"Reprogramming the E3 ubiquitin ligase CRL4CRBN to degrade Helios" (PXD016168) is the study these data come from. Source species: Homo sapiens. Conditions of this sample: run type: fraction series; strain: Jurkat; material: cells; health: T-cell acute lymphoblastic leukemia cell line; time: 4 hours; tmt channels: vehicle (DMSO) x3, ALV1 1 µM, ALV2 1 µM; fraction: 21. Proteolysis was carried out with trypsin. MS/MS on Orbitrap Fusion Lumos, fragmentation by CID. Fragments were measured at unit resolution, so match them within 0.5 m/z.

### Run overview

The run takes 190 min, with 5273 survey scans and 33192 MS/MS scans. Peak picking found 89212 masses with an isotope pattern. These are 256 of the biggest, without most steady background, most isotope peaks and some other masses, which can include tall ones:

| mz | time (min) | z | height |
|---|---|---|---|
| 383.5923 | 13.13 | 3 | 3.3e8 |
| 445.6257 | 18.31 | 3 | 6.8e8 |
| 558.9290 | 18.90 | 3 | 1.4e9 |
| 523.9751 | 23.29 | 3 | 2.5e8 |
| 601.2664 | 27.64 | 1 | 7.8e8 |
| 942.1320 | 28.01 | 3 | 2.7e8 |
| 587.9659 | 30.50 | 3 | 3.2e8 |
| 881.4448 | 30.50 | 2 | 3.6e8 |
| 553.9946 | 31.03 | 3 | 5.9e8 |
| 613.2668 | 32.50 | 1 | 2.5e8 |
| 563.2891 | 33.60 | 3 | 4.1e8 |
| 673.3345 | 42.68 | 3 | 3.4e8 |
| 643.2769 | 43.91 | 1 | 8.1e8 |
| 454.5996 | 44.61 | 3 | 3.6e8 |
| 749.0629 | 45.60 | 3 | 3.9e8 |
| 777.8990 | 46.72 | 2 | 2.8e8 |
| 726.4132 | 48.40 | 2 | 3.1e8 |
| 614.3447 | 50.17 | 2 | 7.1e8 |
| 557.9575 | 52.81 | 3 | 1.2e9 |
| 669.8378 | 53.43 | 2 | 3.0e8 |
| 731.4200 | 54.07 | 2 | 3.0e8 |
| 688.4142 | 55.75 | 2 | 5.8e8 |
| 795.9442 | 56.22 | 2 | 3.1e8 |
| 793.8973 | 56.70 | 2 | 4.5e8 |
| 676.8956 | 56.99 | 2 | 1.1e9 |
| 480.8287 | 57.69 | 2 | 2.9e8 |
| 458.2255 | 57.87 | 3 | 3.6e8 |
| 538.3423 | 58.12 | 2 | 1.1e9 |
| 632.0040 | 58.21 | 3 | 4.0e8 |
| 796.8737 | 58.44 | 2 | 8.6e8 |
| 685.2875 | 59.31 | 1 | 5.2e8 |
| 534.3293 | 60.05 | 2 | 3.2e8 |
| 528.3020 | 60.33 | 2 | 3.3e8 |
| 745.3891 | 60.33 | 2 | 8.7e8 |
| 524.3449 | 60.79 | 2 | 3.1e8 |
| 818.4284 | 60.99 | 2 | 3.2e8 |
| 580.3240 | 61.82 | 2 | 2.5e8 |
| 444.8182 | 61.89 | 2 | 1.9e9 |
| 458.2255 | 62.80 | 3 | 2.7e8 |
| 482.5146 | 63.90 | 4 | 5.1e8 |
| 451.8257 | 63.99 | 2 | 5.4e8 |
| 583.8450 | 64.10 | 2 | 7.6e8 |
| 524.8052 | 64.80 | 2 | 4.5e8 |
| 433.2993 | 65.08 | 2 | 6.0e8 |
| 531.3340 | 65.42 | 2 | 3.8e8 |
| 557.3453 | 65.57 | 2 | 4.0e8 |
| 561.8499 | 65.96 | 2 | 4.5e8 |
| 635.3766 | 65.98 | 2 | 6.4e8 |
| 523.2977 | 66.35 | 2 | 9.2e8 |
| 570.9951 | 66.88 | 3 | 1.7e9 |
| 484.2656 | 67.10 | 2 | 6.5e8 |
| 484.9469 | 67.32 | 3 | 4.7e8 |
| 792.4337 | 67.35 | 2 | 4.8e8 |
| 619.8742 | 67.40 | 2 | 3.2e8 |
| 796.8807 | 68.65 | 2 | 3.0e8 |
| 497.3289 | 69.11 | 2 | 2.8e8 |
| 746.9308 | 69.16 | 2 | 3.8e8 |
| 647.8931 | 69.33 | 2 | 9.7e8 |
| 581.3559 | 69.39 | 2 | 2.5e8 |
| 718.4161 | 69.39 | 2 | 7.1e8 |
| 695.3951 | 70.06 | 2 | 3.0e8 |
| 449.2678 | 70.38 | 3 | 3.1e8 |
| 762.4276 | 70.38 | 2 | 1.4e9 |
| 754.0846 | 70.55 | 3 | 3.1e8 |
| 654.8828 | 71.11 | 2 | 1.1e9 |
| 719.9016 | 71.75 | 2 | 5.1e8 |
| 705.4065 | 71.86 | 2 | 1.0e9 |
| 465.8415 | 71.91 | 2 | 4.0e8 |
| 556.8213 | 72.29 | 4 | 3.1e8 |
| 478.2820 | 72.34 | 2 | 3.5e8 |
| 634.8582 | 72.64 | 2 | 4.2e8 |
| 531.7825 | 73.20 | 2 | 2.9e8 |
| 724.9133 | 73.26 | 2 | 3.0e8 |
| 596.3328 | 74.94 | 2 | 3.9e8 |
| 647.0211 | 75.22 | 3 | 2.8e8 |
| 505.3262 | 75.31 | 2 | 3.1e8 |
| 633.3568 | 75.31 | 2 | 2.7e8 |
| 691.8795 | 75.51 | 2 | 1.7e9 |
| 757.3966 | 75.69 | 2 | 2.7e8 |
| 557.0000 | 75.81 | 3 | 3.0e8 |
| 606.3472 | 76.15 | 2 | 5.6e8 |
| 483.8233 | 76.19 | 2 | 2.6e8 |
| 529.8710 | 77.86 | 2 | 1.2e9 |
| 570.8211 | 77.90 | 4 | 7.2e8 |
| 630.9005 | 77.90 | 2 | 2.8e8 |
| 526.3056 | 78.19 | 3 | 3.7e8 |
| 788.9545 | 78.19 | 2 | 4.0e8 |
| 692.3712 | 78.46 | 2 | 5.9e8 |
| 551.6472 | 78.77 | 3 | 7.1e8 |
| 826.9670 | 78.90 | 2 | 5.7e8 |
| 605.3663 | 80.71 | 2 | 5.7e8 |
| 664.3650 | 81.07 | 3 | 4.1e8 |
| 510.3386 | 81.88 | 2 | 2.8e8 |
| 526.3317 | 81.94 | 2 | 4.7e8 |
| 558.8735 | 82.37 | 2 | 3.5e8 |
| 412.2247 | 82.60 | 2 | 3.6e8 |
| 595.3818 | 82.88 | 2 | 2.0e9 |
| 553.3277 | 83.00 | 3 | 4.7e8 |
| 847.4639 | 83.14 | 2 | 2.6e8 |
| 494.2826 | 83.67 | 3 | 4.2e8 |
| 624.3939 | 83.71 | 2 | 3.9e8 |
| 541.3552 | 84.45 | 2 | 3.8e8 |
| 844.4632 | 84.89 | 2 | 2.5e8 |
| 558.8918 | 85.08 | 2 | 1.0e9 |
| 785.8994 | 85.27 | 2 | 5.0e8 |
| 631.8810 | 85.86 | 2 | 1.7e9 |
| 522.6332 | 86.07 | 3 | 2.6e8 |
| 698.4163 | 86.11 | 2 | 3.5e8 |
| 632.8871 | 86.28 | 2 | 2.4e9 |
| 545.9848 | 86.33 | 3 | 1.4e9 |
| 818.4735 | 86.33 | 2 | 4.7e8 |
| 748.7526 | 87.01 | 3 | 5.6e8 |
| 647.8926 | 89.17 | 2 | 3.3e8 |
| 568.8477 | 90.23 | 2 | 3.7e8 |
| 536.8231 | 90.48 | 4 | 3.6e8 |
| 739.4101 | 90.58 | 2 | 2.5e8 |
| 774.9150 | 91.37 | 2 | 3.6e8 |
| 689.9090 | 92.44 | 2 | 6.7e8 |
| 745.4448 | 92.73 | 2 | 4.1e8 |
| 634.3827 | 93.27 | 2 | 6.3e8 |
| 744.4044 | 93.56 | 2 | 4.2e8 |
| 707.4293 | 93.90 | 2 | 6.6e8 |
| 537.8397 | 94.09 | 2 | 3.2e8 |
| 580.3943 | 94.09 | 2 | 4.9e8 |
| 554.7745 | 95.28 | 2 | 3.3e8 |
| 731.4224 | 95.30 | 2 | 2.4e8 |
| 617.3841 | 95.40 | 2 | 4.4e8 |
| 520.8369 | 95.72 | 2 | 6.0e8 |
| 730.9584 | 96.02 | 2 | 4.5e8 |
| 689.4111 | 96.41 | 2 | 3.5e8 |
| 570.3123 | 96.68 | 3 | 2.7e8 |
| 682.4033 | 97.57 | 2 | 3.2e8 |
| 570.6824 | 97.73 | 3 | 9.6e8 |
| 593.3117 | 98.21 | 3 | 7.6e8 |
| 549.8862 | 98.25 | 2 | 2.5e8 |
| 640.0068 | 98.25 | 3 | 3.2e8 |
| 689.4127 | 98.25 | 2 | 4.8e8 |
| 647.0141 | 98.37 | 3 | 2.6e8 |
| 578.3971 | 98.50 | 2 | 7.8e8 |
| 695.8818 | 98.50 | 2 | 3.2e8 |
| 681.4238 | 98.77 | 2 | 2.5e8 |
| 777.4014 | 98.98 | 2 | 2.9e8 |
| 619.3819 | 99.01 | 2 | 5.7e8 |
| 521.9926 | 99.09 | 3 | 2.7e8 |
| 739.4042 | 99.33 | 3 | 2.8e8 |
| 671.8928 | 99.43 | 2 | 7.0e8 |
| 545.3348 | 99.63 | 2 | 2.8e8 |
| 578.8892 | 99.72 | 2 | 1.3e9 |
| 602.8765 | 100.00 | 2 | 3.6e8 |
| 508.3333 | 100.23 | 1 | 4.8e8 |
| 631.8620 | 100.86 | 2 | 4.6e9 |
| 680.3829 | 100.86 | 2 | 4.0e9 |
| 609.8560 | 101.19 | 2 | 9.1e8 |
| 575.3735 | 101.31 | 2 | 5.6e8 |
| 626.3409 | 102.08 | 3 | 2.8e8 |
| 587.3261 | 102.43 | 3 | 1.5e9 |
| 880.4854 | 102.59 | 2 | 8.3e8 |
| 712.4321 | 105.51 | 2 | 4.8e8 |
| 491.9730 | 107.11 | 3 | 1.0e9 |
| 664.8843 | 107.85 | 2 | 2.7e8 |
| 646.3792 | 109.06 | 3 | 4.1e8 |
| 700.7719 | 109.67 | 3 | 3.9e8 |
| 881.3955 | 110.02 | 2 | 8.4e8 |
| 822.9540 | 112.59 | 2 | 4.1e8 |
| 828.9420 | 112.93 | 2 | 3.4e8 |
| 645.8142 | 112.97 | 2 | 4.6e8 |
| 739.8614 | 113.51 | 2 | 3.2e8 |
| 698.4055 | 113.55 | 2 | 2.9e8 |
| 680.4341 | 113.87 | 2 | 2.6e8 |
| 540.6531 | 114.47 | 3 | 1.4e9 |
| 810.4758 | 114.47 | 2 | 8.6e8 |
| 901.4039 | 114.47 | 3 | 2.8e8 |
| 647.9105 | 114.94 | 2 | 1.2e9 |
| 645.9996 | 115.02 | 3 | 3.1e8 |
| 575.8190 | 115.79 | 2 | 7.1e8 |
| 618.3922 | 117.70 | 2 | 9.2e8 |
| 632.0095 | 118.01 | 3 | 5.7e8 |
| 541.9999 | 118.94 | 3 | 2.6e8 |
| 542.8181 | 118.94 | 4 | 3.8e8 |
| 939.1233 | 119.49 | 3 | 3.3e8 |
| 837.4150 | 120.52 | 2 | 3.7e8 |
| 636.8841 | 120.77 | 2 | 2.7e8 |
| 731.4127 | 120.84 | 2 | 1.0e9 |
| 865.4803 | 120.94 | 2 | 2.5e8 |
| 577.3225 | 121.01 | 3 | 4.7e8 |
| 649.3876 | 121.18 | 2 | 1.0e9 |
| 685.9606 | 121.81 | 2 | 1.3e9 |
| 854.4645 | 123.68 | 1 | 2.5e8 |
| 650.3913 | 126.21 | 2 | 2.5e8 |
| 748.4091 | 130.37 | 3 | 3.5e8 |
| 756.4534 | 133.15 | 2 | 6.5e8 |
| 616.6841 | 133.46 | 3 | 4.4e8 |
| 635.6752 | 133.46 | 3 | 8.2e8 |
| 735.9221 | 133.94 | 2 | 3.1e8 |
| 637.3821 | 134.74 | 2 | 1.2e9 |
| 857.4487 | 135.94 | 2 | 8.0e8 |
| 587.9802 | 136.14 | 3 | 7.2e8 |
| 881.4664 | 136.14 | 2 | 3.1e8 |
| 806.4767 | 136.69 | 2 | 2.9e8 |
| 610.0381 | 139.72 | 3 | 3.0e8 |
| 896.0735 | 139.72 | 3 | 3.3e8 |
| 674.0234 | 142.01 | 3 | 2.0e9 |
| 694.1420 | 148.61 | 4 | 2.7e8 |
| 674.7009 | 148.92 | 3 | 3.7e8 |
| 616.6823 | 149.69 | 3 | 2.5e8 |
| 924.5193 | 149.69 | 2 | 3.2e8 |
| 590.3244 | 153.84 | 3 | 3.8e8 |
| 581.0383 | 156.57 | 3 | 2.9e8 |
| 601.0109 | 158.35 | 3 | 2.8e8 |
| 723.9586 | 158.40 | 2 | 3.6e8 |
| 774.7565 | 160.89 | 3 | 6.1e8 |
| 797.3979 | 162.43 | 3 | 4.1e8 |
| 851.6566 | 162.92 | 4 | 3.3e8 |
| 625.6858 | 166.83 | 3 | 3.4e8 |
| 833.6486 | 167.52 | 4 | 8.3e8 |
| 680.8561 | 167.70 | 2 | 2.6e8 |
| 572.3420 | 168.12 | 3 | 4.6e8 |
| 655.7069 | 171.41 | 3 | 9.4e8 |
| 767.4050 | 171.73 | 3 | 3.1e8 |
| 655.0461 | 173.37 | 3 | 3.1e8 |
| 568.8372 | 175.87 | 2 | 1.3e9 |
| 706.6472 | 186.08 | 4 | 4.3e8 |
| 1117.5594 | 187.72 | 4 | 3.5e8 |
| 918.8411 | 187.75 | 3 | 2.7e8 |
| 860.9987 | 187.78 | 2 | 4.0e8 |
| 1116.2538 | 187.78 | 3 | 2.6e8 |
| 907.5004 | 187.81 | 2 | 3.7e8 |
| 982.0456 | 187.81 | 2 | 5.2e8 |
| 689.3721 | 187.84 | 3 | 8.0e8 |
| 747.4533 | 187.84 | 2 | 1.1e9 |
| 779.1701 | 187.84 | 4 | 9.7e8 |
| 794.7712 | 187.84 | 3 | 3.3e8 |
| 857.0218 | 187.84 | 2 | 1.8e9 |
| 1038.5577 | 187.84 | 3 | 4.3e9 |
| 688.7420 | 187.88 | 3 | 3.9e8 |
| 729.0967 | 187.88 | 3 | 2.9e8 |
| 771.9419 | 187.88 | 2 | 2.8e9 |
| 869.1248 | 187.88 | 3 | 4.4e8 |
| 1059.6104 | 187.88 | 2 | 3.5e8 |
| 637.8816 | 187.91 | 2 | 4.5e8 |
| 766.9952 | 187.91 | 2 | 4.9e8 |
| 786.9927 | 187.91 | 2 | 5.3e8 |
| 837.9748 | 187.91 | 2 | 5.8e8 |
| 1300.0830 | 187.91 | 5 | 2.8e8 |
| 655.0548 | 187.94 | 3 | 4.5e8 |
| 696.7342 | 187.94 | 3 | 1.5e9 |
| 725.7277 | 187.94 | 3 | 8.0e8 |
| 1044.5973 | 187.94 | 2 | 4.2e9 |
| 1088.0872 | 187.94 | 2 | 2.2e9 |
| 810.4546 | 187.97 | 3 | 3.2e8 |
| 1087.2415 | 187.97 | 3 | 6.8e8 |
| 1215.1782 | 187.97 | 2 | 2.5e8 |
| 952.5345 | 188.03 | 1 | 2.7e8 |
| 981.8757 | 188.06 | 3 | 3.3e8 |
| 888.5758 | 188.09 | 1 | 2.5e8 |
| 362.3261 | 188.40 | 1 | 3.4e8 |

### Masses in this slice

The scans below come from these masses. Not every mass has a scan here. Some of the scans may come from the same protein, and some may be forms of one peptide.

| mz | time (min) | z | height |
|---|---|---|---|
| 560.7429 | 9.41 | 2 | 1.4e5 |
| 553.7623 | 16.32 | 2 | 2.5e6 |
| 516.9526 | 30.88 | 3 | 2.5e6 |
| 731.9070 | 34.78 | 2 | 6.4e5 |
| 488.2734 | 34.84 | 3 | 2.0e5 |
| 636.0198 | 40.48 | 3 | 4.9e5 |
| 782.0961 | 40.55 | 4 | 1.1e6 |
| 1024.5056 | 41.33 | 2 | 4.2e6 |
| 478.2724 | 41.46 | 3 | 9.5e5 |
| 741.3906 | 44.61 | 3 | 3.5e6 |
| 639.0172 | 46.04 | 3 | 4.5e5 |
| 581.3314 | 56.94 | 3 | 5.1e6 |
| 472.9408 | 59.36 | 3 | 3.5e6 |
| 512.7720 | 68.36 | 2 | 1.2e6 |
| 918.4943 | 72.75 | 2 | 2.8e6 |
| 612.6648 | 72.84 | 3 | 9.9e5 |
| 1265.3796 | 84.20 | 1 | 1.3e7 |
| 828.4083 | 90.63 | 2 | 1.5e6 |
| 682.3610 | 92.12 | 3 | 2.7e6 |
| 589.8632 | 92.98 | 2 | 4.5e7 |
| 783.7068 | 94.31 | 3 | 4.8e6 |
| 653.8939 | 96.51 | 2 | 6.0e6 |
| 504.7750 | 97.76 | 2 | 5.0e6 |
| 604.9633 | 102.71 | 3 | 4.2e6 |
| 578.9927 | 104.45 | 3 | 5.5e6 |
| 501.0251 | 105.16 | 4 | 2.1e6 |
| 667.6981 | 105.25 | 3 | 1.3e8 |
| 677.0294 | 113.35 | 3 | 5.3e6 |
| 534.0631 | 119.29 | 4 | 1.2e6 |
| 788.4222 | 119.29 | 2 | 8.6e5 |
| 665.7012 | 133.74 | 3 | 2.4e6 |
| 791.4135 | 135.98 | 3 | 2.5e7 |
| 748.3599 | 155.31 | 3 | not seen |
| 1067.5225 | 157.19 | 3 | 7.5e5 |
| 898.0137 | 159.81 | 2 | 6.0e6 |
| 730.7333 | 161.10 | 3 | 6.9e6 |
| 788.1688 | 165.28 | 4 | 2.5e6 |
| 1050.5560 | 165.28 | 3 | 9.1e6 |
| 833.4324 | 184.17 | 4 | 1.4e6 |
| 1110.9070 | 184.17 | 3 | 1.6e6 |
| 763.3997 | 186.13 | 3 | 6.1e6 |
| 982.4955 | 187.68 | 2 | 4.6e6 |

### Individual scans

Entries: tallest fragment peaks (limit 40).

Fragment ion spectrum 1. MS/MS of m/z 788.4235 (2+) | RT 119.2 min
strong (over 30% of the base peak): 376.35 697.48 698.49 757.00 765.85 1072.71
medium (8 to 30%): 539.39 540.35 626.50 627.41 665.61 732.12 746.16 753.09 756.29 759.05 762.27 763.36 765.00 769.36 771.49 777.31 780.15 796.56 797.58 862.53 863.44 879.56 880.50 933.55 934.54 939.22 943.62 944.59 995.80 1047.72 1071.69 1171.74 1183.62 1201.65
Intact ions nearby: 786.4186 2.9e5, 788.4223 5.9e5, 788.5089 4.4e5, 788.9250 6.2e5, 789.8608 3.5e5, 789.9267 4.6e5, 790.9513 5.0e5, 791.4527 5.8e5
First choice: NFGSVQFVASYK[TMT6plex] 0.99
Source protein: Lactadherin (MFGE8, Q08431)
Peaks accounted for: y1 +K[TMT6plex] (376.35); y2 +Y (539.39); y3 +S (626.50); y4 +A (697.48); y5 +V (796.56); y6 +F (943.62); y7 +Q (1071.69); b8 (879.56); b7-17 (763.36); b8-17 (862.53); b9-17 (933.55); b11-17 (1183.62); y2 13C (540.35)

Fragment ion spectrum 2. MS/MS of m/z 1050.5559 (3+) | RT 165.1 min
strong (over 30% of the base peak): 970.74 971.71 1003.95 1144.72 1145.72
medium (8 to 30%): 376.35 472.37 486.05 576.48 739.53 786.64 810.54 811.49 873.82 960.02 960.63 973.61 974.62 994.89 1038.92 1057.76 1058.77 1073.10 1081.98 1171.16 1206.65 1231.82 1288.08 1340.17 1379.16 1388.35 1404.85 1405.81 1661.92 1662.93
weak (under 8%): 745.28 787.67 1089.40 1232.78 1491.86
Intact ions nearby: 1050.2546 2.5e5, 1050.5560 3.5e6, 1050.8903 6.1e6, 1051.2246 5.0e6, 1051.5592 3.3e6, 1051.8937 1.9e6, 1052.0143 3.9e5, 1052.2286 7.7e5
First choice: [TMT6plex]-QNPGLAYGNPYSGIQESSSPSPLSIK[TMT6plex] 0.99
Source protein: Calcium-binding and coiled-coil domain-containing protein 2 (CALCOCO2, Q13137)
Peaks accounted for: y1 +K[TMT6plex] (376.35); y3 +SI (576.48); y5 +PL (786.64); y7 +PS (970.74); y7^2 (486.05); y8 +S (1057.76); y10 +SS (1231.82); y12^2 +QE (745.28); y15^2 +SGI (873.82); y19^2 (1089.40); y24^2 (1340.17); b2 +[TMT6plex]-QN (472.37); b5 +PGL (739.53); b6 +A (810.54); b7 +Y (973.61); b11 (1404.85); b12 +S (1491.86); b14 +GI (1661.92); b16^2 +QE (960.02); b23^2 (1288.08); y17^2 or b17^2 (1003.95); b9 or y9 (1144.72); y5 13C (787.67); b6 13C (811.49); y7 13C (971.71); b7 13C (974.62); y8 13C (1058.77); y10 13C (1232.78); b11 13C (1405.81); b14 13C (1662.93)

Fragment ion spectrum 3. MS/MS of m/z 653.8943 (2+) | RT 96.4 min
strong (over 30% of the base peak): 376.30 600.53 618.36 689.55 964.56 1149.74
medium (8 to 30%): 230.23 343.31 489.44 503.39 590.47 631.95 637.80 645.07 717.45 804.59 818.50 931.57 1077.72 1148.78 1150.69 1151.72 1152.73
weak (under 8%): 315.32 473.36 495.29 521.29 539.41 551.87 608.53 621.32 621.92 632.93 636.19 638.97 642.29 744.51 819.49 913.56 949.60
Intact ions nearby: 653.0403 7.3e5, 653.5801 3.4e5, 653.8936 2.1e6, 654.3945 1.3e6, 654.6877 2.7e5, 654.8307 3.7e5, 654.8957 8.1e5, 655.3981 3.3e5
First choice: [TMT6plex]-LC[Carbamidomethyl]DVTLK[TMT6plex] 0.99
Source protein: Kelch-like protein 18 (KLHL18, O94889) (or a close relative)
Peaks accounted for: y1 +K[TMT6plex] (376.30); y2 +L (489.44); y3 +T (590.47); y4 +V (689.55); y5 +D (804.59); y6 +C[Carbamidomethyl] (964.56); b1 +[TMT6plex]-L (343.31); b2 +C[Carbamidomethyl] (503.39); b3 +D (618.36); b4 +V (717.45); b5 +T (818.50); b6 +L (931.57); b6-18 (913.56); a1 (315.32); parent-18^2 (645.07); b5 13C (819.49)

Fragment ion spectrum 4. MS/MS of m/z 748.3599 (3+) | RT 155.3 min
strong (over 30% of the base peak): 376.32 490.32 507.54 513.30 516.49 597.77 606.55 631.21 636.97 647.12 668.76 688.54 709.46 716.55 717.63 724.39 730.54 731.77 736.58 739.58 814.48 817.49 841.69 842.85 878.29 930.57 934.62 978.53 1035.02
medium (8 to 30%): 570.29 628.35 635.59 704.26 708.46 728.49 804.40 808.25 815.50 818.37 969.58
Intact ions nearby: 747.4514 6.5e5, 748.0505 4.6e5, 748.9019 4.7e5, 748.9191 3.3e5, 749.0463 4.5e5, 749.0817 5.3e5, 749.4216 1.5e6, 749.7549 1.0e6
First choice: [TMT6plex]-SEEIEITFSYWDGSGHR isolated at M+1 0.85
Source protein: Protein FAM50A (FAM50A, Q14320)
Peaks accounted for: y5 (513.30); y6 +D (628.35); y7 +W (814.48); y10^2 +FSY (606.55); b4 (688.54); b5 +E (817.49); b6 +I (930.57); b11^2 (808.25); b5 13C (818.37)

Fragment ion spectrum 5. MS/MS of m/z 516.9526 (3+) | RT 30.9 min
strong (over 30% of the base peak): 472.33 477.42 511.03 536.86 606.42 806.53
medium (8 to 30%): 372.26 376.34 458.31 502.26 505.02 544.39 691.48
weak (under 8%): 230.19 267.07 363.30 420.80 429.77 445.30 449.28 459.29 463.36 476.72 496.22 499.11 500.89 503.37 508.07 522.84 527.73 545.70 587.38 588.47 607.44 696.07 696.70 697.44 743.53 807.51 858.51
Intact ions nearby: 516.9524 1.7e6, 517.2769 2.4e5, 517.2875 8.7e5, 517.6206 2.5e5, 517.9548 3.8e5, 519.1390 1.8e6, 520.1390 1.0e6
First choice: [TMT6plex]-SQVFDHETK[TMT6plex] 0.99
Source protein: Probable RNA-binding protein 19 (RBM19, Q9Y4C8)
Peaks accounted for: y1 +K[TMT6plex] (376.34); y2 +T (477.42); y3 +E (606.42); y4 +H (743.53); y4^2 (372.26); y5 +D (858.51); y5^2 (429.77); b2 +[TMT6plex]-SQ (445.30); b3 +V (544.39); b4 +F (691.48); b5 +D (806.53); b6^2 +H (472.33); b7^2 +E (536.86); b8^2 +T (587.38); y5-18^2 (420.80); parent-18^3 (511.03); y3 13C (607.44); b5 13C (807.51)

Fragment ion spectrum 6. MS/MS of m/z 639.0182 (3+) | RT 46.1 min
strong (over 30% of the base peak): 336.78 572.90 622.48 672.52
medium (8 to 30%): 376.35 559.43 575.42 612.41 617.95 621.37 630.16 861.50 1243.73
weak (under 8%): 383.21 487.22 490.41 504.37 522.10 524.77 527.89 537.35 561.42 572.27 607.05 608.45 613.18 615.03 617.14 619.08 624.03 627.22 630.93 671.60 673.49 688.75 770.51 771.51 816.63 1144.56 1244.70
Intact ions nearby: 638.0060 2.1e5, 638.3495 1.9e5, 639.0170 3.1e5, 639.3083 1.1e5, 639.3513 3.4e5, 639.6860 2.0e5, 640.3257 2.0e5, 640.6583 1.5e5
First choice: [TMT6plex]-VQM[Oxidation]EQPDAVPAQK[TMT6plex] 0.99
Source protein: Tetratricopeptide repeat protein 21B (TTC21B, Q7Z4L5)
Peaks accounted for: y1 +K[TMT6plex] (376.35); y2 +Q (504.37); y3 +A (575.42); y4 +P (672.52); y4^2 (336.78); y5 +V (771.51); y8^2 +PDA (527.89); b5 (861.50); b7^2 +PD (537.35); b8 +A (1144.56); b8^2 (572.90); b9 +V (1243.73); b9^2 (622.48); b12^2 +PAQ (770.51); y4 13C (673.49); b9 13C (1244.70)

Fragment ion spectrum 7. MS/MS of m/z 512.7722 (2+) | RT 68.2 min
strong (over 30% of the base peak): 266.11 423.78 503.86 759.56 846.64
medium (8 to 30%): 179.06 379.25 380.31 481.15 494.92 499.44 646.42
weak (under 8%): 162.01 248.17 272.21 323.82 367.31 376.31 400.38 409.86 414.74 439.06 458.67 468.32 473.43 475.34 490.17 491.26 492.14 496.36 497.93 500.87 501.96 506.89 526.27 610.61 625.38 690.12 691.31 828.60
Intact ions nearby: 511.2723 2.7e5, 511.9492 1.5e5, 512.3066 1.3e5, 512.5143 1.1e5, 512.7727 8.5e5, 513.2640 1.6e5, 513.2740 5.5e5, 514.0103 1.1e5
First choice: [TMT6plex]-AVVM[Oxidation]ISC[Carbamidomethyl] 0.99
Source protein: Cation-dependent mannose-6-phosphate receptor (M6PR, P20645)
Peaks accounted for: y1 +C[Carbamidomethyl] (179.06); y2 +S (266.11); y3 +I (379.25); y4 +M[Oxidation] (526.27); y5 +V (625.38); b2 +[TMT6plex]-AV (400.38); b3 +V (499.44); b4 +M[Oxidation] (646.42); b5 +I (759.56); b6 +S (846.64); y2-18 (248.17); b6-18 (828.60); parent-18^2 (503.86)

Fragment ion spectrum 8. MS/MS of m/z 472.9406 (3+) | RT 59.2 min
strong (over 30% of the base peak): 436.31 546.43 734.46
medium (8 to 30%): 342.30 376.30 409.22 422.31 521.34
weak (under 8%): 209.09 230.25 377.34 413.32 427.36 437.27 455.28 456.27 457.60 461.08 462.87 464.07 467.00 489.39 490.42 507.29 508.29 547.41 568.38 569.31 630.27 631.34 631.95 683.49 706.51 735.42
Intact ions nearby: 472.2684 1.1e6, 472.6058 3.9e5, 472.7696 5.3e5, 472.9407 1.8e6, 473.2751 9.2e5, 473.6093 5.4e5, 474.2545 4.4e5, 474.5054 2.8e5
First choice: [TMT6plex]-MFPEHAVK[TMT6plex] 0.98
Source protein: Probable RNA-binding protein 19 (RBM19, Q9Y4C8)
Peaks accounted for: y1 +K[TMT6plex] (376.30); y3 +AV (546.43); y4 +H (683.49); y4^2 (342.30); y6^2 +PE (455.28); b2 +[TMT6plex]-MF (508.29); b4 +PE (734.46); b5^2 +H (436.31); b7^2 +AV (521.34); b5-18^2 (427.36); y1 13C (377.34); y3 13C (547.41); b4 13C (735.42)

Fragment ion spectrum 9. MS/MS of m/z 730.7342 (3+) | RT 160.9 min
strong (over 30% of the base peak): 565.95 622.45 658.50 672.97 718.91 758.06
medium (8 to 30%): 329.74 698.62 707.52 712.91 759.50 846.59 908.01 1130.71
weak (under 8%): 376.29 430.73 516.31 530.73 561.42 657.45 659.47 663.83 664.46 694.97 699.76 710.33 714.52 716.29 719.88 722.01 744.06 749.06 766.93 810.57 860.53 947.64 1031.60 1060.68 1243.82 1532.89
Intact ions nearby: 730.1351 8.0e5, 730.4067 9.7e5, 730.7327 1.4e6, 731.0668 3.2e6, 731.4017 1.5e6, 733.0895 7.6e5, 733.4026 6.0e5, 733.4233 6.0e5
First choice: [TMT6plex]-C[Carbamidomethyl]LEDLGNVLTSTPNAK[TMT6plex] 0.99
Source protein: Acyl-CoA-binding domain-containing protein 5 (ACBD5, Q5T8D3)
Peaks accounted for: y1 +K[TMT6plex] (376.29); y3 +NA (561.42); y4 +P (658.50); y4^2 (329.74); y5 +T (759.50); y6 +S (846.59); y7 +T (947.64); y8 +L (1060.68); b5 (860.53); b7 +GN (1031.60); b7^2 (516.31); b8 +V (1130.71); b8^2 (565.95); b9 +L (1243.82); b9^2 (622.45); b10^2 +T (672.97); b12 +ST (1532.89); b12^2 (766.93); b15^2 +PNA (908.01); b11-18^2 (707.52); b12-18^2 (758.06); y4 13C (659.47)

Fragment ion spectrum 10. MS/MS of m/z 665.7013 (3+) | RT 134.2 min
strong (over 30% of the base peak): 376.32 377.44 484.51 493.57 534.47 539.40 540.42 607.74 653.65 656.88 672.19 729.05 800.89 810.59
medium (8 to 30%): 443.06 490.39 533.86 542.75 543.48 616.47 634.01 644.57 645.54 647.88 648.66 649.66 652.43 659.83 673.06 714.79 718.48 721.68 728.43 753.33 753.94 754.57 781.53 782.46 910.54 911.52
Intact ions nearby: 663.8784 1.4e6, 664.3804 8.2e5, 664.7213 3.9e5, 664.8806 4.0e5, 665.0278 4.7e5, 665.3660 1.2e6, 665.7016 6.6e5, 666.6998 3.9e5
First choice: [TMT6plex]-AIMAHMTVEEIYK[TMT6plex] isolated at M+1 0.99
Source protein: Flotillin-1 (FLOT1, O75955)
Peaks accounted for: y1 +K[TMT6plex] (376.32); y2 +Y (539.40); y3 +I (652.43); y4 +E (781.53); y5 +E (910.54); b4 (616.47); b5 +H (753.33); b6^2 +M (443.06); b7^2 +T (493.57); b8^2 +V (542.75); b9^2 +E (607.74); b10^2 +E (672.19); b11^2 +I (728.43); b8-18^2 (533.86); y2 13C (540.42); y4 13C (782.46)

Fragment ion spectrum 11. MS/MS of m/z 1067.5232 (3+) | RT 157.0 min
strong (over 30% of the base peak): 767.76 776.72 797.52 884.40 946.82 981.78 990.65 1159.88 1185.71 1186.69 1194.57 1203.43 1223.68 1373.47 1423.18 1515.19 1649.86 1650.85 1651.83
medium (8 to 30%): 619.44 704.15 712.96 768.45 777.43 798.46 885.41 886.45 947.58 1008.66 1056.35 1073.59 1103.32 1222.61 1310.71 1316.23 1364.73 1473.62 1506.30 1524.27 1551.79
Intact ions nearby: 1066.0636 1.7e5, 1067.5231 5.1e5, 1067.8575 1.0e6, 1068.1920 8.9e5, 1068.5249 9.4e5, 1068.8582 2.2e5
First choice: [TMT6plex]-EMEPLGWIHTQPNESPQLSPQDVTTH 0.90
Source protein: Pre-mRNA-processing-splicing factor 8 (PRPF8, Q6P2Q9)
Peaks accounted for: y7 (797.52); y8 +S (884.40); y11 +PQL (1222.61); y15 (1649.86); y18^2 +HTQ (1008.66); b3 +[TMT6plex]-EME (619.44); b6 +PLG (886.45); b8 +WI (1185.71); b11 +HTQ (1551.79); b14^2 +PNE (946.82); b11^2 or y14^2 (776.72); y7 13C (798.46); y8 13C (885.41)

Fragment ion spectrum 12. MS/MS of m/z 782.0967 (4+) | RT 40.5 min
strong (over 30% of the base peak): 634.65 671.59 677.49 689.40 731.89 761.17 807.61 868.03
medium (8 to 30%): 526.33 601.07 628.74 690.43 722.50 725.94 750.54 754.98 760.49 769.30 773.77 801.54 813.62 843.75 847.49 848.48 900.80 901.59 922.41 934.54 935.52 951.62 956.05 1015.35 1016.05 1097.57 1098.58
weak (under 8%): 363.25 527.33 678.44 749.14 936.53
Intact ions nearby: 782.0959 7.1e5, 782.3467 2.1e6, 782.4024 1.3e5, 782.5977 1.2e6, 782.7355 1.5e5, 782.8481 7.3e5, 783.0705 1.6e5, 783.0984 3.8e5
First choice: [TMT6plex]-SHSDNDRPNC[Carbamidomethyl]SWNTQYSSAYYTSR 0.90
Source protein: Isoform 3 of Serine/arginine-rich splicing factor 10 (SRSF10, O75494-3)
Peaks accounted for: y3 +TSR (363.25); y4 +Y (526.33); y5 +Y (689.40); y6 +A (760.49); y7 +S (847.49); y8 +S (934.54); y9 +Y (1097.57); b11^2 (750.54); b12^2 +W (843.75); b13^2 +N (900.80); b14^3 +T (634.65); b15^2 +Q (1015.35); y4 13C (527.33); y5 13C (690.43); y7 13C (848.48); y8 13C (935.52); y9 13C (1098.58)

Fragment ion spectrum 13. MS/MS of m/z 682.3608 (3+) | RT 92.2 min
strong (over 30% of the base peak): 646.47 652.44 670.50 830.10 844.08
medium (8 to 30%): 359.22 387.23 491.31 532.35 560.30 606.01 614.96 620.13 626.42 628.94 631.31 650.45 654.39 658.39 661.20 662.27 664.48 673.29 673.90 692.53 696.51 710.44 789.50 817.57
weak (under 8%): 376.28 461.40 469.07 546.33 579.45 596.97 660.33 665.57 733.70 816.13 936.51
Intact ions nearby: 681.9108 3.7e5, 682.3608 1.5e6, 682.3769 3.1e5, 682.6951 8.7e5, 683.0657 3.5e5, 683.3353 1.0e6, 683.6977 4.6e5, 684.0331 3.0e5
First choice: [TMT6plex]-HIVLS[Formyl]GGSTM[Oxidation]YPGLPSR 0.30; alternatively [TMT6plex]-HIVLSGGS[Formyl]TM[Oxidation]YPGLPSR 0.05
Same sequence; the site is what is uncertain.
Source protein: Actin-related protein 2 (ACTR2, P61160), if the peptide is right
Peaks accounted for, assuming the first: y3 +PSR (359.22); y6 +PGL (626.42); y7 +Y (789.50); y8 +M[Oxidation] (936.51); y8^2 (469.07); y14^2 (733.70); b3 +[TMT6plex]-HIV (579.45); b4 +L (692.53); b7^2 +S[Formyl]GG (461.40); b10^2 +STM[Oxidation] (628.94); b11^2 +Y (710.44); b14^2 +PGL (844.08); b9-18^2 (546.33); a4 (664.48); y12^2 or b10-18^2 (620.13)

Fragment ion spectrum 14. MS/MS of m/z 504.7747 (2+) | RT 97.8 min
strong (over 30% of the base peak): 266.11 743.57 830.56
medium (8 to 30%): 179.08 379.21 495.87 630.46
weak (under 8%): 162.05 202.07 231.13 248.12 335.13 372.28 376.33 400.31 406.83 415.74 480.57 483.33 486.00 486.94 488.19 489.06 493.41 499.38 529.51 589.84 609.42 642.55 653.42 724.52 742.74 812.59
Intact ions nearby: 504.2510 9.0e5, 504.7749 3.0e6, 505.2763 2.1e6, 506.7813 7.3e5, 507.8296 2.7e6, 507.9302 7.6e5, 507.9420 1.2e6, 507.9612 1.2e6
Relative to scan 7, this peptide measures about 16.00 Da lighter. Shared peaks include scan 7's b3, y1, y2 and y3. Moved by the same mass: that scan's b4 to 630.46, b5 to 743.57, b6 to 830.56.
First choice: [TMT6plex]-AVVMISC[Carbamidomethyl] 0.99
Source protein: Cation-dependent mannose-6-phosphate receptor (M6PR, P20645)
Peaks accounted for: y1 +C[Carbamidomethyl] (179.08); y2 +S (266.11); y3 +I (379.21); b3 +[TMT6plex]-AVV (499.38); b4 +M (630.46); b5 +I (743.57); b6 +S (830.56); y2-18 (248.12); a2 (372.28); parent-18^2 (495.87)

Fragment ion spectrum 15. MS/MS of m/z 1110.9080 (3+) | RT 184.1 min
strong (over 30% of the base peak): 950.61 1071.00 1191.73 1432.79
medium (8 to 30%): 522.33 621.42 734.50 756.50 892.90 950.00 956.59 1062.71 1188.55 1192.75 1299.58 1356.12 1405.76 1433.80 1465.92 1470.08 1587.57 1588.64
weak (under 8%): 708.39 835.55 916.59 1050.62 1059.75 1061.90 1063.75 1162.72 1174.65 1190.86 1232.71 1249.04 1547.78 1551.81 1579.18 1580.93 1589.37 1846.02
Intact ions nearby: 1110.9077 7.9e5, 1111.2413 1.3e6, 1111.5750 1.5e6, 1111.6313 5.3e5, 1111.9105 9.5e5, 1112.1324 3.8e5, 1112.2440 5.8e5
First choice: [TMT6plex]-YEVLTVQEPPRIEDAEEFPNLAVASER 0.90
Source protein: Selenocysteine insertion sequence-binding protein 2 (SECISBP2, Q96T21)
Peaks accounted for: y9 (956.59); y11 +EF (1232.71); y13 +AE (1432.79); y14 +D (1547.78); y19^2 (1071.00); y22^2 +VQE (1249.04); y23^2 +T (1299.58); y24^2 +L (1356.12); y26^2 +EV (1470.08); b2 +[TMT6plex]-YE (522.33); b3 +V (621.42); b4 +L (734.50); b5 +T (835.55); b7 +VQ (1062.71); b8 +E (1191.73); b13^2 (892.90); b14^2 +D (950.00); b18^2 (1188.55); b26^2 (1579.18); b6-18 (916.59); b8-17 (1174.65); b7 13C (1063.75); b8 13C (1192.75); y13 13C (1433.80)

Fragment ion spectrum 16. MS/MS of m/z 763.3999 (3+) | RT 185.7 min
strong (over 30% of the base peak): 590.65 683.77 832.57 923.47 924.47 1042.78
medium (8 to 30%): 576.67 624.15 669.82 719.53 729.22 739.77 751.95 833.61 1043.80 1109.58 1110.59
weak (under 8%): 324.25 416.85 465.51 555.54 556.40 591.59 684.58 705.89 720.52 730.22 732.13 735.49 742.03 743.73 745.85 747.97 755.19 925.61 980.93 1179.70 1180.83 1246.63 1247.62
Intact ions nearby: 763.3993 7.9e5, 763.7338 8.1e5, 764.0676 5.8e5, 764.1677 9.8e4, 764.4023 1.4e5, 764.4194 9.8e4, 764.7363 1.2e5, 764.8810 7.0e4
First choice: [TMT6plex]-VGGIYLPLHWPAQEC[Carbamidomethyl]YR 0.99
Source protein: Tumor necrosis factor alpha-induced protein 3 (TNFAIP3, P21580)
Peaks accounted for: y7 (923.47); y8 +W (1109.58); y8^2 (555.54); y9 +H (1246.63); y9^2 (624.15); y11^2 +PL (729.22); b5 (719.53); b6 +L (832.57); b8 +PL (1042.78); b9 +H (1179.70); b9^2 (590.65); b10^2 +W (683.77); b11^2 +P (732.13); b5 13C (720.52); b6 13C (833.61); y7 13C (924.47); b8 13C (1043.80)

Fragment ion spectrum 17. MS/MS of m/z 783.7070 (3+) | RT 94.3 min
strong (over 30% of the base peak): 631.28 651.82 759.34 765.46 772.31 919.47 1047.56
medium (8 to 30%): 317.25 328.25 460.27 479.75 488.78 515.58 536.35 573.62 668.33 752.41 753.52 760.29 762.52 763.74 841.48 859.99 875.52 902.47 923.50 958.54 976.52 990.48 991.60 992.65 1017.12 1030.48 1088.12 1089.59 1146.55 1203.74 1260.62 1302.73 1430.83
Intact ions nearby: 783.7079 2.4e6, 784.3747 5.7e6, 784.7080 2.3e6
First choice: [TMT6plex]-SPGC[Carbamidomethyl]PFTLNVQHNGFC[Carbamidomethyl]ER 0.99
Source protein: Tumor necrosis factor alpha-induced protein 3 (TNFAIP3, P21580)
Peaks accounted for: y5 (668.33); y7 +HN (919.47); y7^2 (460.27); y8 +Q (1047.56); y9 +V (1146.55); y10 +N (1260.62); y14^2 (859.99); y17^2 +PGC[Carbamidomethyl] (1017.12); b1 +[TMT6plex]-S (317.25); b6 (875.52); b7 +T (976.52); b7^2 (488.78); b8 +L (1089.59); b9 +N (1203.74); b10 +V (1302.73); b10^2 (651.82); b11 +Q (1430.83); b13^2 +HN (841.48); b17^2 (1088.12); y7-17 (902.47); y8-17 (1030.48); b7-18 (958.54); y14^3 or y9^2 (573.62)

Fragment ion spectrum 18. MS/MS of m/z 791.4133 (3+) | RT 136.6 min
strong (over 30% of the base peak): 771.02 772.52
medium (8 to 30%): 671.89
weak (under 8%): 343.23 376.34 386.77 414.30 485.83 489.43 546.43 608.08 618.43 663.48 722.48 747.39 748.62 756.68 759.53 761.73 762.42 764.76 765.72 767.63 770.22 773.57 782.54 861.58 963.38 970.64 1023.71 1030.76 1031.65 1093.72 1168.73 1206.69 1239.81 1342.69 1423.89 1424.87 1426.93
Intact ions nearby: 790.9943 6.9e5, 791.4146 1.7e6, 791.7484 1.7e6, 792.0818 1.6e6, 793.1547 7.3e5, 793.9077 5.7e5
First choice: none found

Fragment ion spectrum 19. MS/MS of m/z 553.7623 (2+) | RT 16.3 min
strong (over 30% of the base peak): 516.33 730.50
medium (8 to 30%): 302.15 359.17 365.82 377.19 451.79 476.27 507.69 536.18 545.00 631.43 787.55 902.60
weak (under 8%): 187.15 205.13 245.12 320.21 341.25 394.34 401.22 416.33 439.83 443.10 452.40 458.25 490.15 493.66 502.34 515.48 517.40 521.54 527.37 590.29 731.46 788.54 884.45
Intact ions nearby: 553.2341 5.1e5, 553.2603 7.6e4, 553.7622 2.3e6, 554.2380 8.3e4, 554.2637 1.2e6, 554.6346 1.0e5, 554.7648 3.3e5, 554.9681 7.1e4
First choice: [TMT6plex]-DATNVGDEG 0.99
Source protein: Alpha-enolase (ENO1, P06733) (or a close relative)
Peaks accounted for: y2 +EG (205.13); y3 +D (320.21); y4 +G (377.19); y5 +V (476.27); y6 +N (590.29); b2 +[TMT6plex]-DA (416.33); b3 +T (517.40); b4 +N (631.43); b5 +V (730.50); b6 +G (787.55); b7 +D (902.60); y2-18 (187.15); y3-18 (302.15); y4-18 (359.17); y5-18 (458.25); parent-18^2 (545.00); b5 13C (731.46); b6 13C (788.54)

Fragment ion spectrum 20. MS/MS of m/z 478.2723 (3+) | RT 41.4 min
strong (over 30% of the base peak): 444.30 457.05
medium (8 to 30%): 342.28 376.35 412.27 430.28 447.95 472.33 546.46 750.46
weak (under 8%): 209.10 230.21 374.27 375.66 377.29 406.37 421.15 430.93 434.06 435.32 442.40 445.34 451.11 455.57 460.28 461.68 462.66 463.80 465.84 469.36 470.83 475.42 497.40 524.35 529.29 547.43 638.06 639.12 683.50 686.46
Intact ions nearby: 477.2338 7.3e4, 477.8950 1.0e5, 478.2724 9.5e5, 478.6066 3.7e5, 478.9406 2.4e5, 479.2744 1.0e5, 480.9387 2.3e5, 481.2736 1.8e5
Compared with scan 8, this peptide measures about 16.00 Da heavier. The peaks in common include that scan's y1, y3, y4 and y4^2. Moved by the same mass, divided by the ion's charge: scan 8's b2 to 524.35, b4 to 750.46, b5^2 to 444.30.
First choice: [TMT6plex]-M[Oxidation]FPEHAVK[TMT6plex] 0.99
Source protein: Probable RNA-binding protein 19 (RBM19, Q9Y4C8)
Peaks accounted for: y1 +K[TMT6plex] (376.35); y2 +V (475.42); y3 +A (546.46); y4 +H (683.50); y4^2 (342.28); b2 +[TMT6plex]-M[Oxidation]F (524.35); b4 +PE (750.46); b5^2 +H (444.30); b5-18^2 (435.32); parent-18^3 (472.33); y3 13C (547.43)

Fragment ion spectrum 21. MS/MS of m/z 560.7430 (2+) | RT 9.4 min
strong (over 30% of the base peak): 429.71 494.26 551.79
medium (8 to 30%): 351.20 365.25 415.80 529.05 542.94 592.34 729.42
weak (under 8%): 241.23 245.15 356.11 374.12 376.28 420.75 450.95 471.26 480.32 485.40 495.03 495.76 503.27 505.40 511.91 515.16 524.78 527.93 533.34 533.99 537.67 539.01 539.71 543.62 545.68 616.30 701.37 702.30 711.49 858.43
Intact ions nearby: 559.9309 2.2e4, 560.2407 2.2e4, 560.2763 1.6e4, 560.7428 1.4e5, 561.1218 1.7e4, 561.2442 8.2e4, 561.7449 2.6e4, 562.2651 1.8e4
First choice: [TMT6plex]-SGMSHEED 0.99
Source protein: Pre-mRNA-processing-splicing factor 8 (PRPF8, Q6P2Q9)
Peaks accounted for: y4 (529.05); y5 +S (616.30); b3 +[TMT6plex]-SGM (505.40); b4 +S (592.34); b5 +H (729.42); b6 +E (858.43); b6^2 (429.71); b7^2 +E (494.26); y2-18 (245.15); a5 (701.37); b5^2 or y6-18^2 (365.25); parent-18^2 (551.79)

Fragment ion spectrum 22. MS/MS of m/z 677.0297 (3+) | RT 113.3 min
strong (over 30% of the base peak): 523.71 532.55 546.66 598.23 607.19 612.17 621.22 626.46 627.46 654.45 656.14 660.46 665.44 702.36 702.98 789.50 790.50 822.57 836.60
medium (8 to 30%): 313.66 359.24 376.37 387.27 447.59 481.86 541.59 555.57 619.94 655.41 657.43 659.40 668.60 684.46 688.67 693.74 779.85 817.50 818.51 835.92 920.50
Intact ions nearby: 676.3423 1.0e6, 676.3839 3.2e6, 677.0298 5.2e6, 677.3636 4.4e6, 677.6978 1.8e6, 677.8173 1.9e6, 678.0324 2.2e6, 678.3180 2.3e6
First choice: [TMT6plex]-HIVLSGGS[Formyl]TMYPGLPSR 0.15; alternatively [TMT6plex]-HIVLS[Formyl]GGSTMYPGLPSR 0.10; alternatively [TMT6plex]-HIVLSGGST[Formyl]MYPGLPSR 0.10
Same sequence; the site is what is uncertain.
Source protein: Actin-related protein 2 (ACTR2, P61160), if the peptide is right
Peaks accounted for, assuming the first: y3 +PSR (359.24); y6 +PGL (626.46); y6^2 (313.66); y7 +Y (789.50); y8 +M (920.50); b6 (836.60); b7^2 +G (447.59); b9^2 +S[Formyl]T (555.57); b10^2 +M (621.22); b11^2 +Y (702.36); b14^2 +PGL (835.92); b13^2 or b5 (779.85); y6 13C (627.46)

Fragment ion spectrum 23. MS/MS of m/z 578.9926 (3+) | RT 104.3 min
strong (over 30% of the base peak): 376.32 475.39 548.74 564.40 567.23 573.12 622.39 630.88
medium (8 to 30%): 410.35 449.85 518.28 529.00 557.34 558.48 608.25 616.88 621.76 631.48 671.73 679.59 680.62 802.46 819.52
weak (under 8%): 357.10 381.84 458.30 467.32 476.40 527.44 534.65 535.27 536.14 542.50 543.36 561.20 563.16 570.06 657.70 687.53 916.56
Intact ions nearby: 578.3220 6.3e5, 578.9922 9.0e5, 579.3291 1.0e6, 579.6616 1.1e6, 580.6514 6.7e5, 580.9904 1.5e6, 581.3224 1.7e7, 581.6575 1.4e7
First choice: [TMT6plex]-VVVC[Carbamidomethyl]DNGT[Dehydrated]GFVK[TMT6plex] 0.90
Source protein: Actin-related protein 2 (ACTR2, P61160)
Peaks accounted for: y1 +K[TMT6plex] (376.32); y2 +V (475.39); y3 +F (622.39); y4 +G (679.59); y5^2 +T[Dehydrated] (381.84); y6 +G (819.52); y7^2 +N (467.32); b3 +[TMT6plex]-VVV (527.44); b4 +C[Carbamidomethyl] (687.53); b5 +D (802.46); b8^2 +NGT[Dehydrated] (529.00); b9^2 +G (557.34); b10^2 +F (630.88); b11^2 +V (680.62); b6-18^2 (449.85); b10-18^2 (621.76); b2-18 or y6^2 (410.35); parent-18^3 (573.12); y2 13C (476.40)

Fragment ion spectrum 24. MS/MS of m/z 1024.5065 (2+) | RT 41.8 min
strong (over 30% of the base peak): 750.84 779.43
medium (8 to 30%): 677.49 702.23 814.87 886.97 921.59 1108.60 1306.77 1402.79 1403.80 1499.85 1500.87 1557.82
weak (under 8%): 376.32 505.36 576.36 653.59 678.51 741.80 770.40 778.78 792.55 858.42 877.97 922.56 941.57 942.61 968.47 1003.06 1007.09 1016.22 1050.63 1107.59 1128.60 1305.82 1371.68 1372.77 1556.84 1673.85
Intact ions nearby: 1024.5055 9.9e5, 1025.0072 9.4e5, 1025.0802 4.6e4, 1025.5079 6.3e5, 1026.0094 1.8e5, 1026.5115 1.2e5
First choice: none found

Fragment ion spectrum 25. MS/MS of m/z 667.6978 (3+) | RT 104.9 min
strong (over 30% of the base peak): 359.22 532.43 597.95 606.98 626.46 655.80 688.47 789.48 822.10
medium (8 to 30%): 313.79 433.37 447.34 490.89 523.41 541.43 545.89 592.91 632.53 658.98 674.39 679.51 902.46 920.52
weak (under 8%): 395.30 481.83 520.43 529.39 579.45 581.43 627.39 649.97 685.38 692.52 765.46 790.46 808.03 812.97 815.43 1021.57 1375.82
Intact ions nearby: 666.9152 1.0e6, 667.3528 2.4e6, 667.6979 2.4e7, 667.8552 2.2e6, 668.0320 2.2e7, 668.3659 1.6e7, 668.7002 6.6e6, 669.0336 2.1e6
First choice: [TMT6plex]-HIVLSGGSTMYPGLPSR 0.99
Source protein: Actin-related protein 2 (ACTR2, P61160)
Peaks accounted for: y3 +PSR (359.22); y5 +GL (529.39); y6 +P (626.46); y6^2 (313.79); y7 +Y (789.48); y7^2 (395.30); y8 +M (920.52); y9 +T (1021.57); y13^2 (655.80); b3 +[TMT6plex]-HIV (579.45); b4 +L (692.52); b7^2 +SGG (447.34); b8^2 +S (490.89); b9^2 +T (541.43); b10^2 +M (606.98); b11 +Y (1375.82); b11^2 (688.47); b13^2 +PG (765.46); b14^2 +L (822.10); y8-18 (902.46); y10-18^2 (545.89); b4-18 (674.39); b8-18^2 (481.83); b9-18^2 (532.43); b10-18^2 (597.95); b11-18^2 (679.51); b14-18^2 (812.97); y6 13C (627.39); y7 13C (790.46)

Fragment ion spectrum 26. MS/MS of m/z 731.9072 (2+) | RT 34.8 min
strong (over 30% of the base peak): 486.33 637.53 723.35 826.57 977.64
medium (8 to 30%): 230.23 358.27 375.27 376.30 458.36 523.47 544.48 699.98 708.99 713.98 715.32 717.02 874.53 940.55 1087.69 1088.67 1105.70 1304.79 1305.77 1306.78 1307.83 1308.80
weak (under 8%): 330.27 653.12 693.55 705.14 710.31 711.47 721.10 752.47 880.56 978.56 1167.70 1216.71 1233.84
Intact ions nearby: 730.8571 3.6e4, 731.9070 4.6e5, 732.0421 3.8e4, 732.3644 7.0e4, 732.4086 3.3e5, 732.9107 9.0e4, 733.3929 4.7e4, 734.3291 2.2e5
First choice: [TMT6plex]-QQPQDNFK[TMT6plex] 0.99
Source protein: Selenocysteine insertion sequence-binding protein 2 (SECISBP2, Q96T21)
Peaks accounted for: y1 +K[TMT6plex] (376.30); y2 +F (523.47); y3 +N (637.53); y4 +D (752.47); y5 +Q (880.56); y6 +P (977.64); y7 +Q (1105.70); b1 +[TMT6plex]-Q (358.27); b2 +Q (486.33); b4 +PQ (711.47); b5 +D (826.57); b6 +N (940.55); b7 +F (1087.69); y7-17 (1088.67); y7-18^2 (544.48); b4-18 (693.55); a1 (330.27); a2 (458.36); parent-18^2 (723.35); y6 13C (978.56)

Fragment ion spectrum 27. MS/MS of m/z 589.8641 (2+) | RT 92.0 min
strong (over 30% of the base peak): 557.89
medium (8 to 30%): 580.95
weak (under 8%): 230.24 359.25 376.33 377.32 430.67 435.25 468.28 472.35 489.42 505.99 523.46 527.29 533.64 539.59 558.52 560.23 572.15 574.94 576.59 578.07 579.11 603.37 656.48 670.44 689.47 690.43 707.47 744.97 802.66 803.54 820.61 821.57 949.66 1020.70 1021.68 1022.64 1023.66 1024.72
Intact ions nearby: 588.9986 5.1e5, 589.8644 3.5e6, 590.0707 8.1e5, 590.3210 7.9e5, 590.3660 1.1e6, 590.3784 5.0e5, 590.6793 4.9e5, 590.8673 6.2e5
First choice: unidentified

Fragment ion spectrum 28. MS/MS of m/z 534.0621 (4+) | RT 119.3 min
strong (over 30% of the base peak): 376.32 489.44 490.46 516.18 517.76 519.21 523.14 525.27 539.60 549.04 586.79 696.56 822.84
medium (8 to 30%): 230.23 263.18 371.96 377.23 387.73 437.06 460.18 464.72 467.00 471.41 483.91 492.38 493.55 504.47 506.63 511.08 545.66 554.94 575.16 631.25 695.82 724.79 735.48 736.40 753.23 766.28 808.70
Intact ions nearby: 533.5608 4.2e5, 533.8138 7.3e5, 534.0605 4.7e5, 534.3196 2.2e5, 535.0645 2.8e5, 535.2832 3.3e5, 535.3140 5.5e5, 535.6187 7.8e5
First choice: no confident match

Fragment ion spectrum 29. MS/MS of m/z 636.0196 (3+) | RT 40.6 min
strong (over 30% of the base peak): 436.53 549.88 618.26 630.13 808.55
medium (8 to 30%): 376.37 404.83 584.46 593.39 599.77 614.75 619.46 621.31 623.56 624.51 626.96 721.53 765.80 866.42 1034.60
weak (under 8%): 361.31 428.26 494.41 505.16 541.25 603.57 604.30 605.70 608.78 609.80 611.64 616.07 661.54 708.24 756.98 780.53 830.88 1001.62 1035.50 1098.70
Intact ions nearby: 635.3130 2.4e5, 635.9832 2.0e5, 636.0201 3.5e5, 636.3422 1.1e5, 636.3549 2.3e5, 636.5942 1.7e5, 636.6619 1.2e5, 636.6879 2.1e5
First choice: [TMT6plex]-VSPAHSPPENGLDK[TMT6plex] 0.99
Source protein: Transducin-like enhancer protein 3 (TLE3, Q04726)
Peaks accounted for: y1 +K[TMT6plex] (376.37); y4 +GLD (661.54); y7 +PEN (1001.62); y8 +P (1098.70); y8^2 (549.88); y9^2 +S (593.39); b4 (584.46); b5 +H (721.53); b5^2 (361.31); b6 +S (808.55); b6^2 (404.83); b10^2 (623.56); b13^2 +GLD (765.80); b13-18^2 (756.98); parent-18^3 (630.13)

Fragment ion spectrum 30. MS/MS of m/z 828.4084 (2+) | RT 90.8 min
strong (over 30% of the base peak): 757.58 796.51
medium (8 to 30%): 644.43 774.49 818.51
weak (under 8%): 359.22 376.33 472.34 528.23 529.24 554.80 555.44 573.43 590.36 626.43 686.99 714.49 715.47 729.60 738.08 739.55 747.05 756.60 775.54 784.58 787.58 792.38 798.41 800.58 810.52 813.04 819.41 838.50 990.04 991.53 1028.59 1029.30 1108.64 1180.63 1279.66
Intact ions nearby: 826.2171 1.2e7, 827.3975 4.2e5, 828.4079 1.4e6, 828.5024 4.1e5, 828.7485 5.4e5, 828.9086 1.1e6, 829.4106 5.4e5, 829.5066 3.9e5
First choice: [TMT6plex]-M[Oxidation]VC[Carbamidomethyl]SDSPFAGALR 0.90
Source protein: Probable E3 ubiquitin-protein ligase HERC1 (HERC1, Q15751)
Peaks accounted for: y3 +ALR (359.22); y8 (818.51); b5 (838.50); y8-18 (800.58); a5 (810.52); y8 13C (819.41)

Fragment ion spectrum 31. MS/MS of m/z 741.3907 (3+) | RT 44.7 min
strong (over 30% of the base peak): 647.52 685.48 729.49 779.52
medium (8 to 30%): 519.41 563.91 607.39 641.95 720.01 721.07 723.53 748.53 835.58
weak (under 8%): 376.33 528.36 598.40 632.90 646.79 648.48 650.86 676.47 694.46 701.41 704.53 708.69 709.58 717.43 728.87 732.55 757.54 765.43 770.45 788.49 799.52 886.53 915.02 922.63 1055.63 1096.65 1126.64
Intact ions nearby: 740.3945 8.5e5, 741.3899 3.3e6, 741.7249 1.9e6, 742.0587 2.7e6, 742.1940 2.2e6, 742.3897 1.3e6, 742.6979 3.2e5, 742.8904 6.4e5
First choice: [TMT6plex]-DAPTSPASVASSSSTPSSK[TMT6plex] 0.90
Source protein: Transducin-like enhancer protein 3 (TLE3, Q04726)
Peaks accounted for: y1 +K[TMT6plex] (376.33); y4 +PSS (647.52); y5 +T (748.53); y6 +S (835.58); y7 +S (922.63); y9 +SS (1096.65); b5 (701.41); b9 (1055.63); b9^2 (528.36); b10 +A (1126.64); b10^2 (563.91); b11^2 +S (607.39); b12^2 +S (650.86); b13^2 +S (694.46); b15^2 +ST (788.49); b9-18^2 (519.41); b11-18^2 (598.40); b12-18^2 (641.95); b13-18^2 (685.48); b15-18^2 (779.52); b18-18^2 (915.02); y4 13C (648.48)

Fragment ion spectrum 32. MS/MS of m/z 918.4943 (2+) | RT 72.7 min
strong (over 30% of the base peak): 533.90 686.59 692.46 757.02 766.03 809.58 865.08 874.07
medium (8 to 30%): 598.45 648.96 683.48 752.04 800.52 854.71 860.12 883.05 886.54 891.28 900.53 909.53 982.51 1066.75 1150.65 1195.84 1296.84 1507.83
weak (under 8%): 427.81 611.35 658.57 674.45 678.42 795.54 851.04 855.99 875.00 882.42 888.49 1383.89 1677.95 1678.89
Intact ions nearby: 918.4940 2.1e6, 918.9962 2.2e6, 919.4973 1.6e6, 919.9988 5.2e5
First choice: [TMT6plex]-VK[TMT6plex]PAPDETSFSEA 0.99
Source protein: Interleukin enhancer-binding factor 2 (ILF2, Q12905)
Peaks accounted for: y9 (982.51); y11 +PA (1150.65); y12 +K[TMT6plex] (1507.83); b2 +[TMT6plex]-VK[TMT6plex] (686.59); b4 +PA (854.71); b6 +PD (1066.75); b6^2 (533.90); b7 +E (1195.84); b7^2 (598.45); b8 +T (1296.84); b8^2 (648.96); b9 +S (1383.89); b9^2 (692.46); b10^2 +F (766.03); b11^2 +S (809.58); b12^2 +E (874.07); b9-18^2 (683.48); b10-18^2 (757.02); b11-18^2 (800.52); b12-18^2 (865.08); a2 (658.57); parent-18^2 (909.53)

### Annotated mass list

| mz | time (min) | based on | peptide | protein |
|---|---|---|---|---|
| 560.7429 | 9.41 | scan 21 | [TMT6plex]-SGMSHEED | PRPF8 |
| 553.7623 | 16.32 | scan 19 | [TMT6plex]-DATNVGDEG | ENO1 (or a close relative) |
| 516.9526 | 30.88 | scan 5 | [TMT6plex]-SQVFDHETK[TMT6plex] | RBM19 |
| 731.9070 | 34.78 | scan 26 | [TMT6plex]-QQPQDNFK[TMT6plex] | SECISBP2 |
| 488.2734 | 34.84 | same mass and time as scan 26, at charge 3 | [TMT6plex]-QQPQDNFK[TMT6plex] | SECISBP2 |
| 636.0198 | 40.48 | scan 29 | [TMT6plex]-VSPAHSPPENGLDK[TMT6plex] | TLE3 |
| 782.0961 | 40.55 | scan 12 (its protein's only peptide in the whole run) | [TMT6plex]-SHSDNDRPNC[Carbamidomethyl]SWNTQYSSAYYTSR | SRSF10 (rests on one peptide) |
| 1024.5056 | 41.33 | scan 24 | unassigned | - |
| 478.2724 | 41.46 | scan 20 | [TMT6plex]-M[Oxidation]FPEHAVK[TMT6plex] | RBM19 |
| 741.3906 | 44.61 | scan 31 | [TMT6plex]-DAPTSPASVASSSSTPSSK[TMT6plex] | TLE3 |
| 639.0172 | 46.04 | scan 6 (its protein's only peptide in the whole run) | [TMT6plex]-VQM[Oxidation]EQPDAVPAQK[TMT6plex] | TTC21B (rests on one peptide) |
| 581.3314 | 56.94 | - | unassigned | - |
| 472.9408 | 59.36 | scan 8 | [TMT6plex]-MFPEHAVK[TMT6plex] | RBM19 |
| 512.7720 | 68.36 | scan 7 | [TMT6plex]-AVVM[Oxidation]ISC[Carbamidomethyl] | M6PR |
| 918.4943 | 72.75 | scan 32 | [TMT6plex]-VK[TMT6plex]PAPDETSFSEA | ILF2 |
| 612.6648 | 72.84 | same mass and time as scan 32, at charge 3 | [TMT6plex]-VK[TMT6plex]PAPDETSFSEA | ILF2 |
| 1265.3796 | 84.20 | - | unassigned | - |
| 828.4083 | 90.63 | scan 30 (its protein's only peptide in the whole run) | [TMT6plex]-M[Oxidation]VC[Carbamidomethyl]SDSPFAGALR | HERC1 (rests on one peptide) |
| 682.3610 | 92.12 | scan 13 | [TMT6plex]-HIVLS[Formyl]GGSTM[Oxidation]YPGLPSR (only a guess) | ACTR2, if the peptide is right |
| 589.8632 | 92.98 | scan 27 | unassigned | - |
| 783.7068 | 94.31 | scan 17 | [TMT6plex]-SPGC[Carbamidomethyl]PFTLNVQHNGFC[Carbamidomethyl]ER | TNFAIP3 |
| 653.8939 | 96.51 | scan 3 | [TMT6plex]-LC[Carbamidomethyl]DVTLK[TMT6plex] | KLHL18 (or a close relative) |
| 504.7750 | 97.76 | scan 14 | [TMT6plex]-AVVMISC[Carbamidomethyl] | M6PR |
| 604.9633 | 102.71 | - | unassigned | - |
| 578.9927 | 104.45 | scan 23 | [TMT6plex]-VVVC[Carbamidomethyl]DNGT[Dehydrated]GFVK[TMT6plex] | ACTR2 |
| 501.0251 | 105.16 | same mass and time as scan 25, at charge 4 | [TMT6plex]-HIVLSGGSTMYPGLPSR | ACTR2 |
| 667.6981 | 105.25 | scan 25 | [TMT6plex]-HIVLSGGSTMYPGLPSR | ACTR2 |
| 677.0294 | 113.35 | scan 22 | [TMT6plex]-HIVLSGGS[Formyl]TMYPGLPSR (only a guess) | ACTR2, if the peptide is right |
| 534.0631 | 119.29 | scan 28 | unassigned | - |
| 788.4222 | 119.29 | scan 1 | NFGSVQFVASYK[TMT6plex] | MFGE8 |
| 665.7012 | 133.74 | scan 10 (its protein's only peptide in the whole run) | [TMT6plex]-AIMAHMTVEEIYK[TMT6plex] isolated at M+1 | FLOT1 (rests on one peptide) |
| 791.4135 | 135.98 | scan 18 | unassigned | - |
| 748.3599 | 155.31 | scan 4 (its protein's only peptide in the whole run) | [TMT6plex]-SEEIEITFSYWDGSGHR isolated at M+1 | FAM50A (rests on one peptide) |
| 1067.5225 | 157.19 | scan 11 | [TMT6plex]-EMEPLGWIHTQPNESPQLSPQDVTTH | PRPF8 |
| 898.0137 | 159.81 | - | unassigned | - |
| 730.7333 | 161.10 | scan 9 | [TMT6plex]-C[Carbamidomethyl]LEDLGNVLTSTPNAK[TMT6plex] | ACBD5 |
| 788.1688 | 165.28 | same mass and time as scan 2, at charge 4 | [TMT6plex]-QNPGLAYGNPYSGIQESSSPSPLSIK[TMT6plex] | CALCOCO2 |
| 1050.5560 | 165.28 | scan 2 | [TMT6plex]-QNPGLAYGNPYSGIQESSSPSPLSIK[TMT6plex] | CALCOCO2 |
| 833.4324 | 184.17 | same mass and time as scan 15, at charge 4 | [TMT6plex]-YEVLTVQEPPRIEDAEEFPNLAVASER | SECISBP2 |
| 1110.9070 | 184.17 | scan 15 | [TMT6plex]-YEVLTVQEPPRIEDAEEFPNLAVASER | SECISBP2 |
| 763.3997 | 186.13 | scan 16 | [TMT6plex]-VGGIYLPLHWPAQEC[Carbamidomethyl]YR | TNFAIP3 |
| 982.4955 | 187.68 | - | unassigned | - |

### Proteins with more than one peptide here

- Scans 5, 8 and 20: 2 peptides of Probable RNA-binding protein 19 (RBM19, Q9Y4C8). These scans cover residues 451-458 and 537-545 of its 960 residues.
- Scans 11 and 21: 2 peptides of Pre-mRNA-processing-splicing factor 8 (PRPF8, Q6P2Q9). These scans cover residues 1355-1362 and 2171-2196 of its 2335 residues.
- Scans 15 and 26: 2 peptides of Selenocysteine insertion sequence-binding protein 2 (SECISBP2, Q96T21). These scans cover residues 392-418 and 431-438 of its 854 residues.
- Scans 16 and 17: 2 peptides of Tumor necrosis factor alpha-induced protein 3 (TNFAIP3, P21580). These scans cover residues 229-245 and 480-497 of its 790 residues.
- Scans 23 and 25: 2 peptides of Actin-related protein 2 (ACTR2, P61160). These scans cover residues 8-19 and 300-316 of its 394 residues. Scans 13 and 22 may belong here too.
- Scans 29 and 31: 2 peptides of Transducin-like enhancer protein 3 (TLE3, Q04726). These scans cover residues 262-275 and 282-300 of its 772 residues.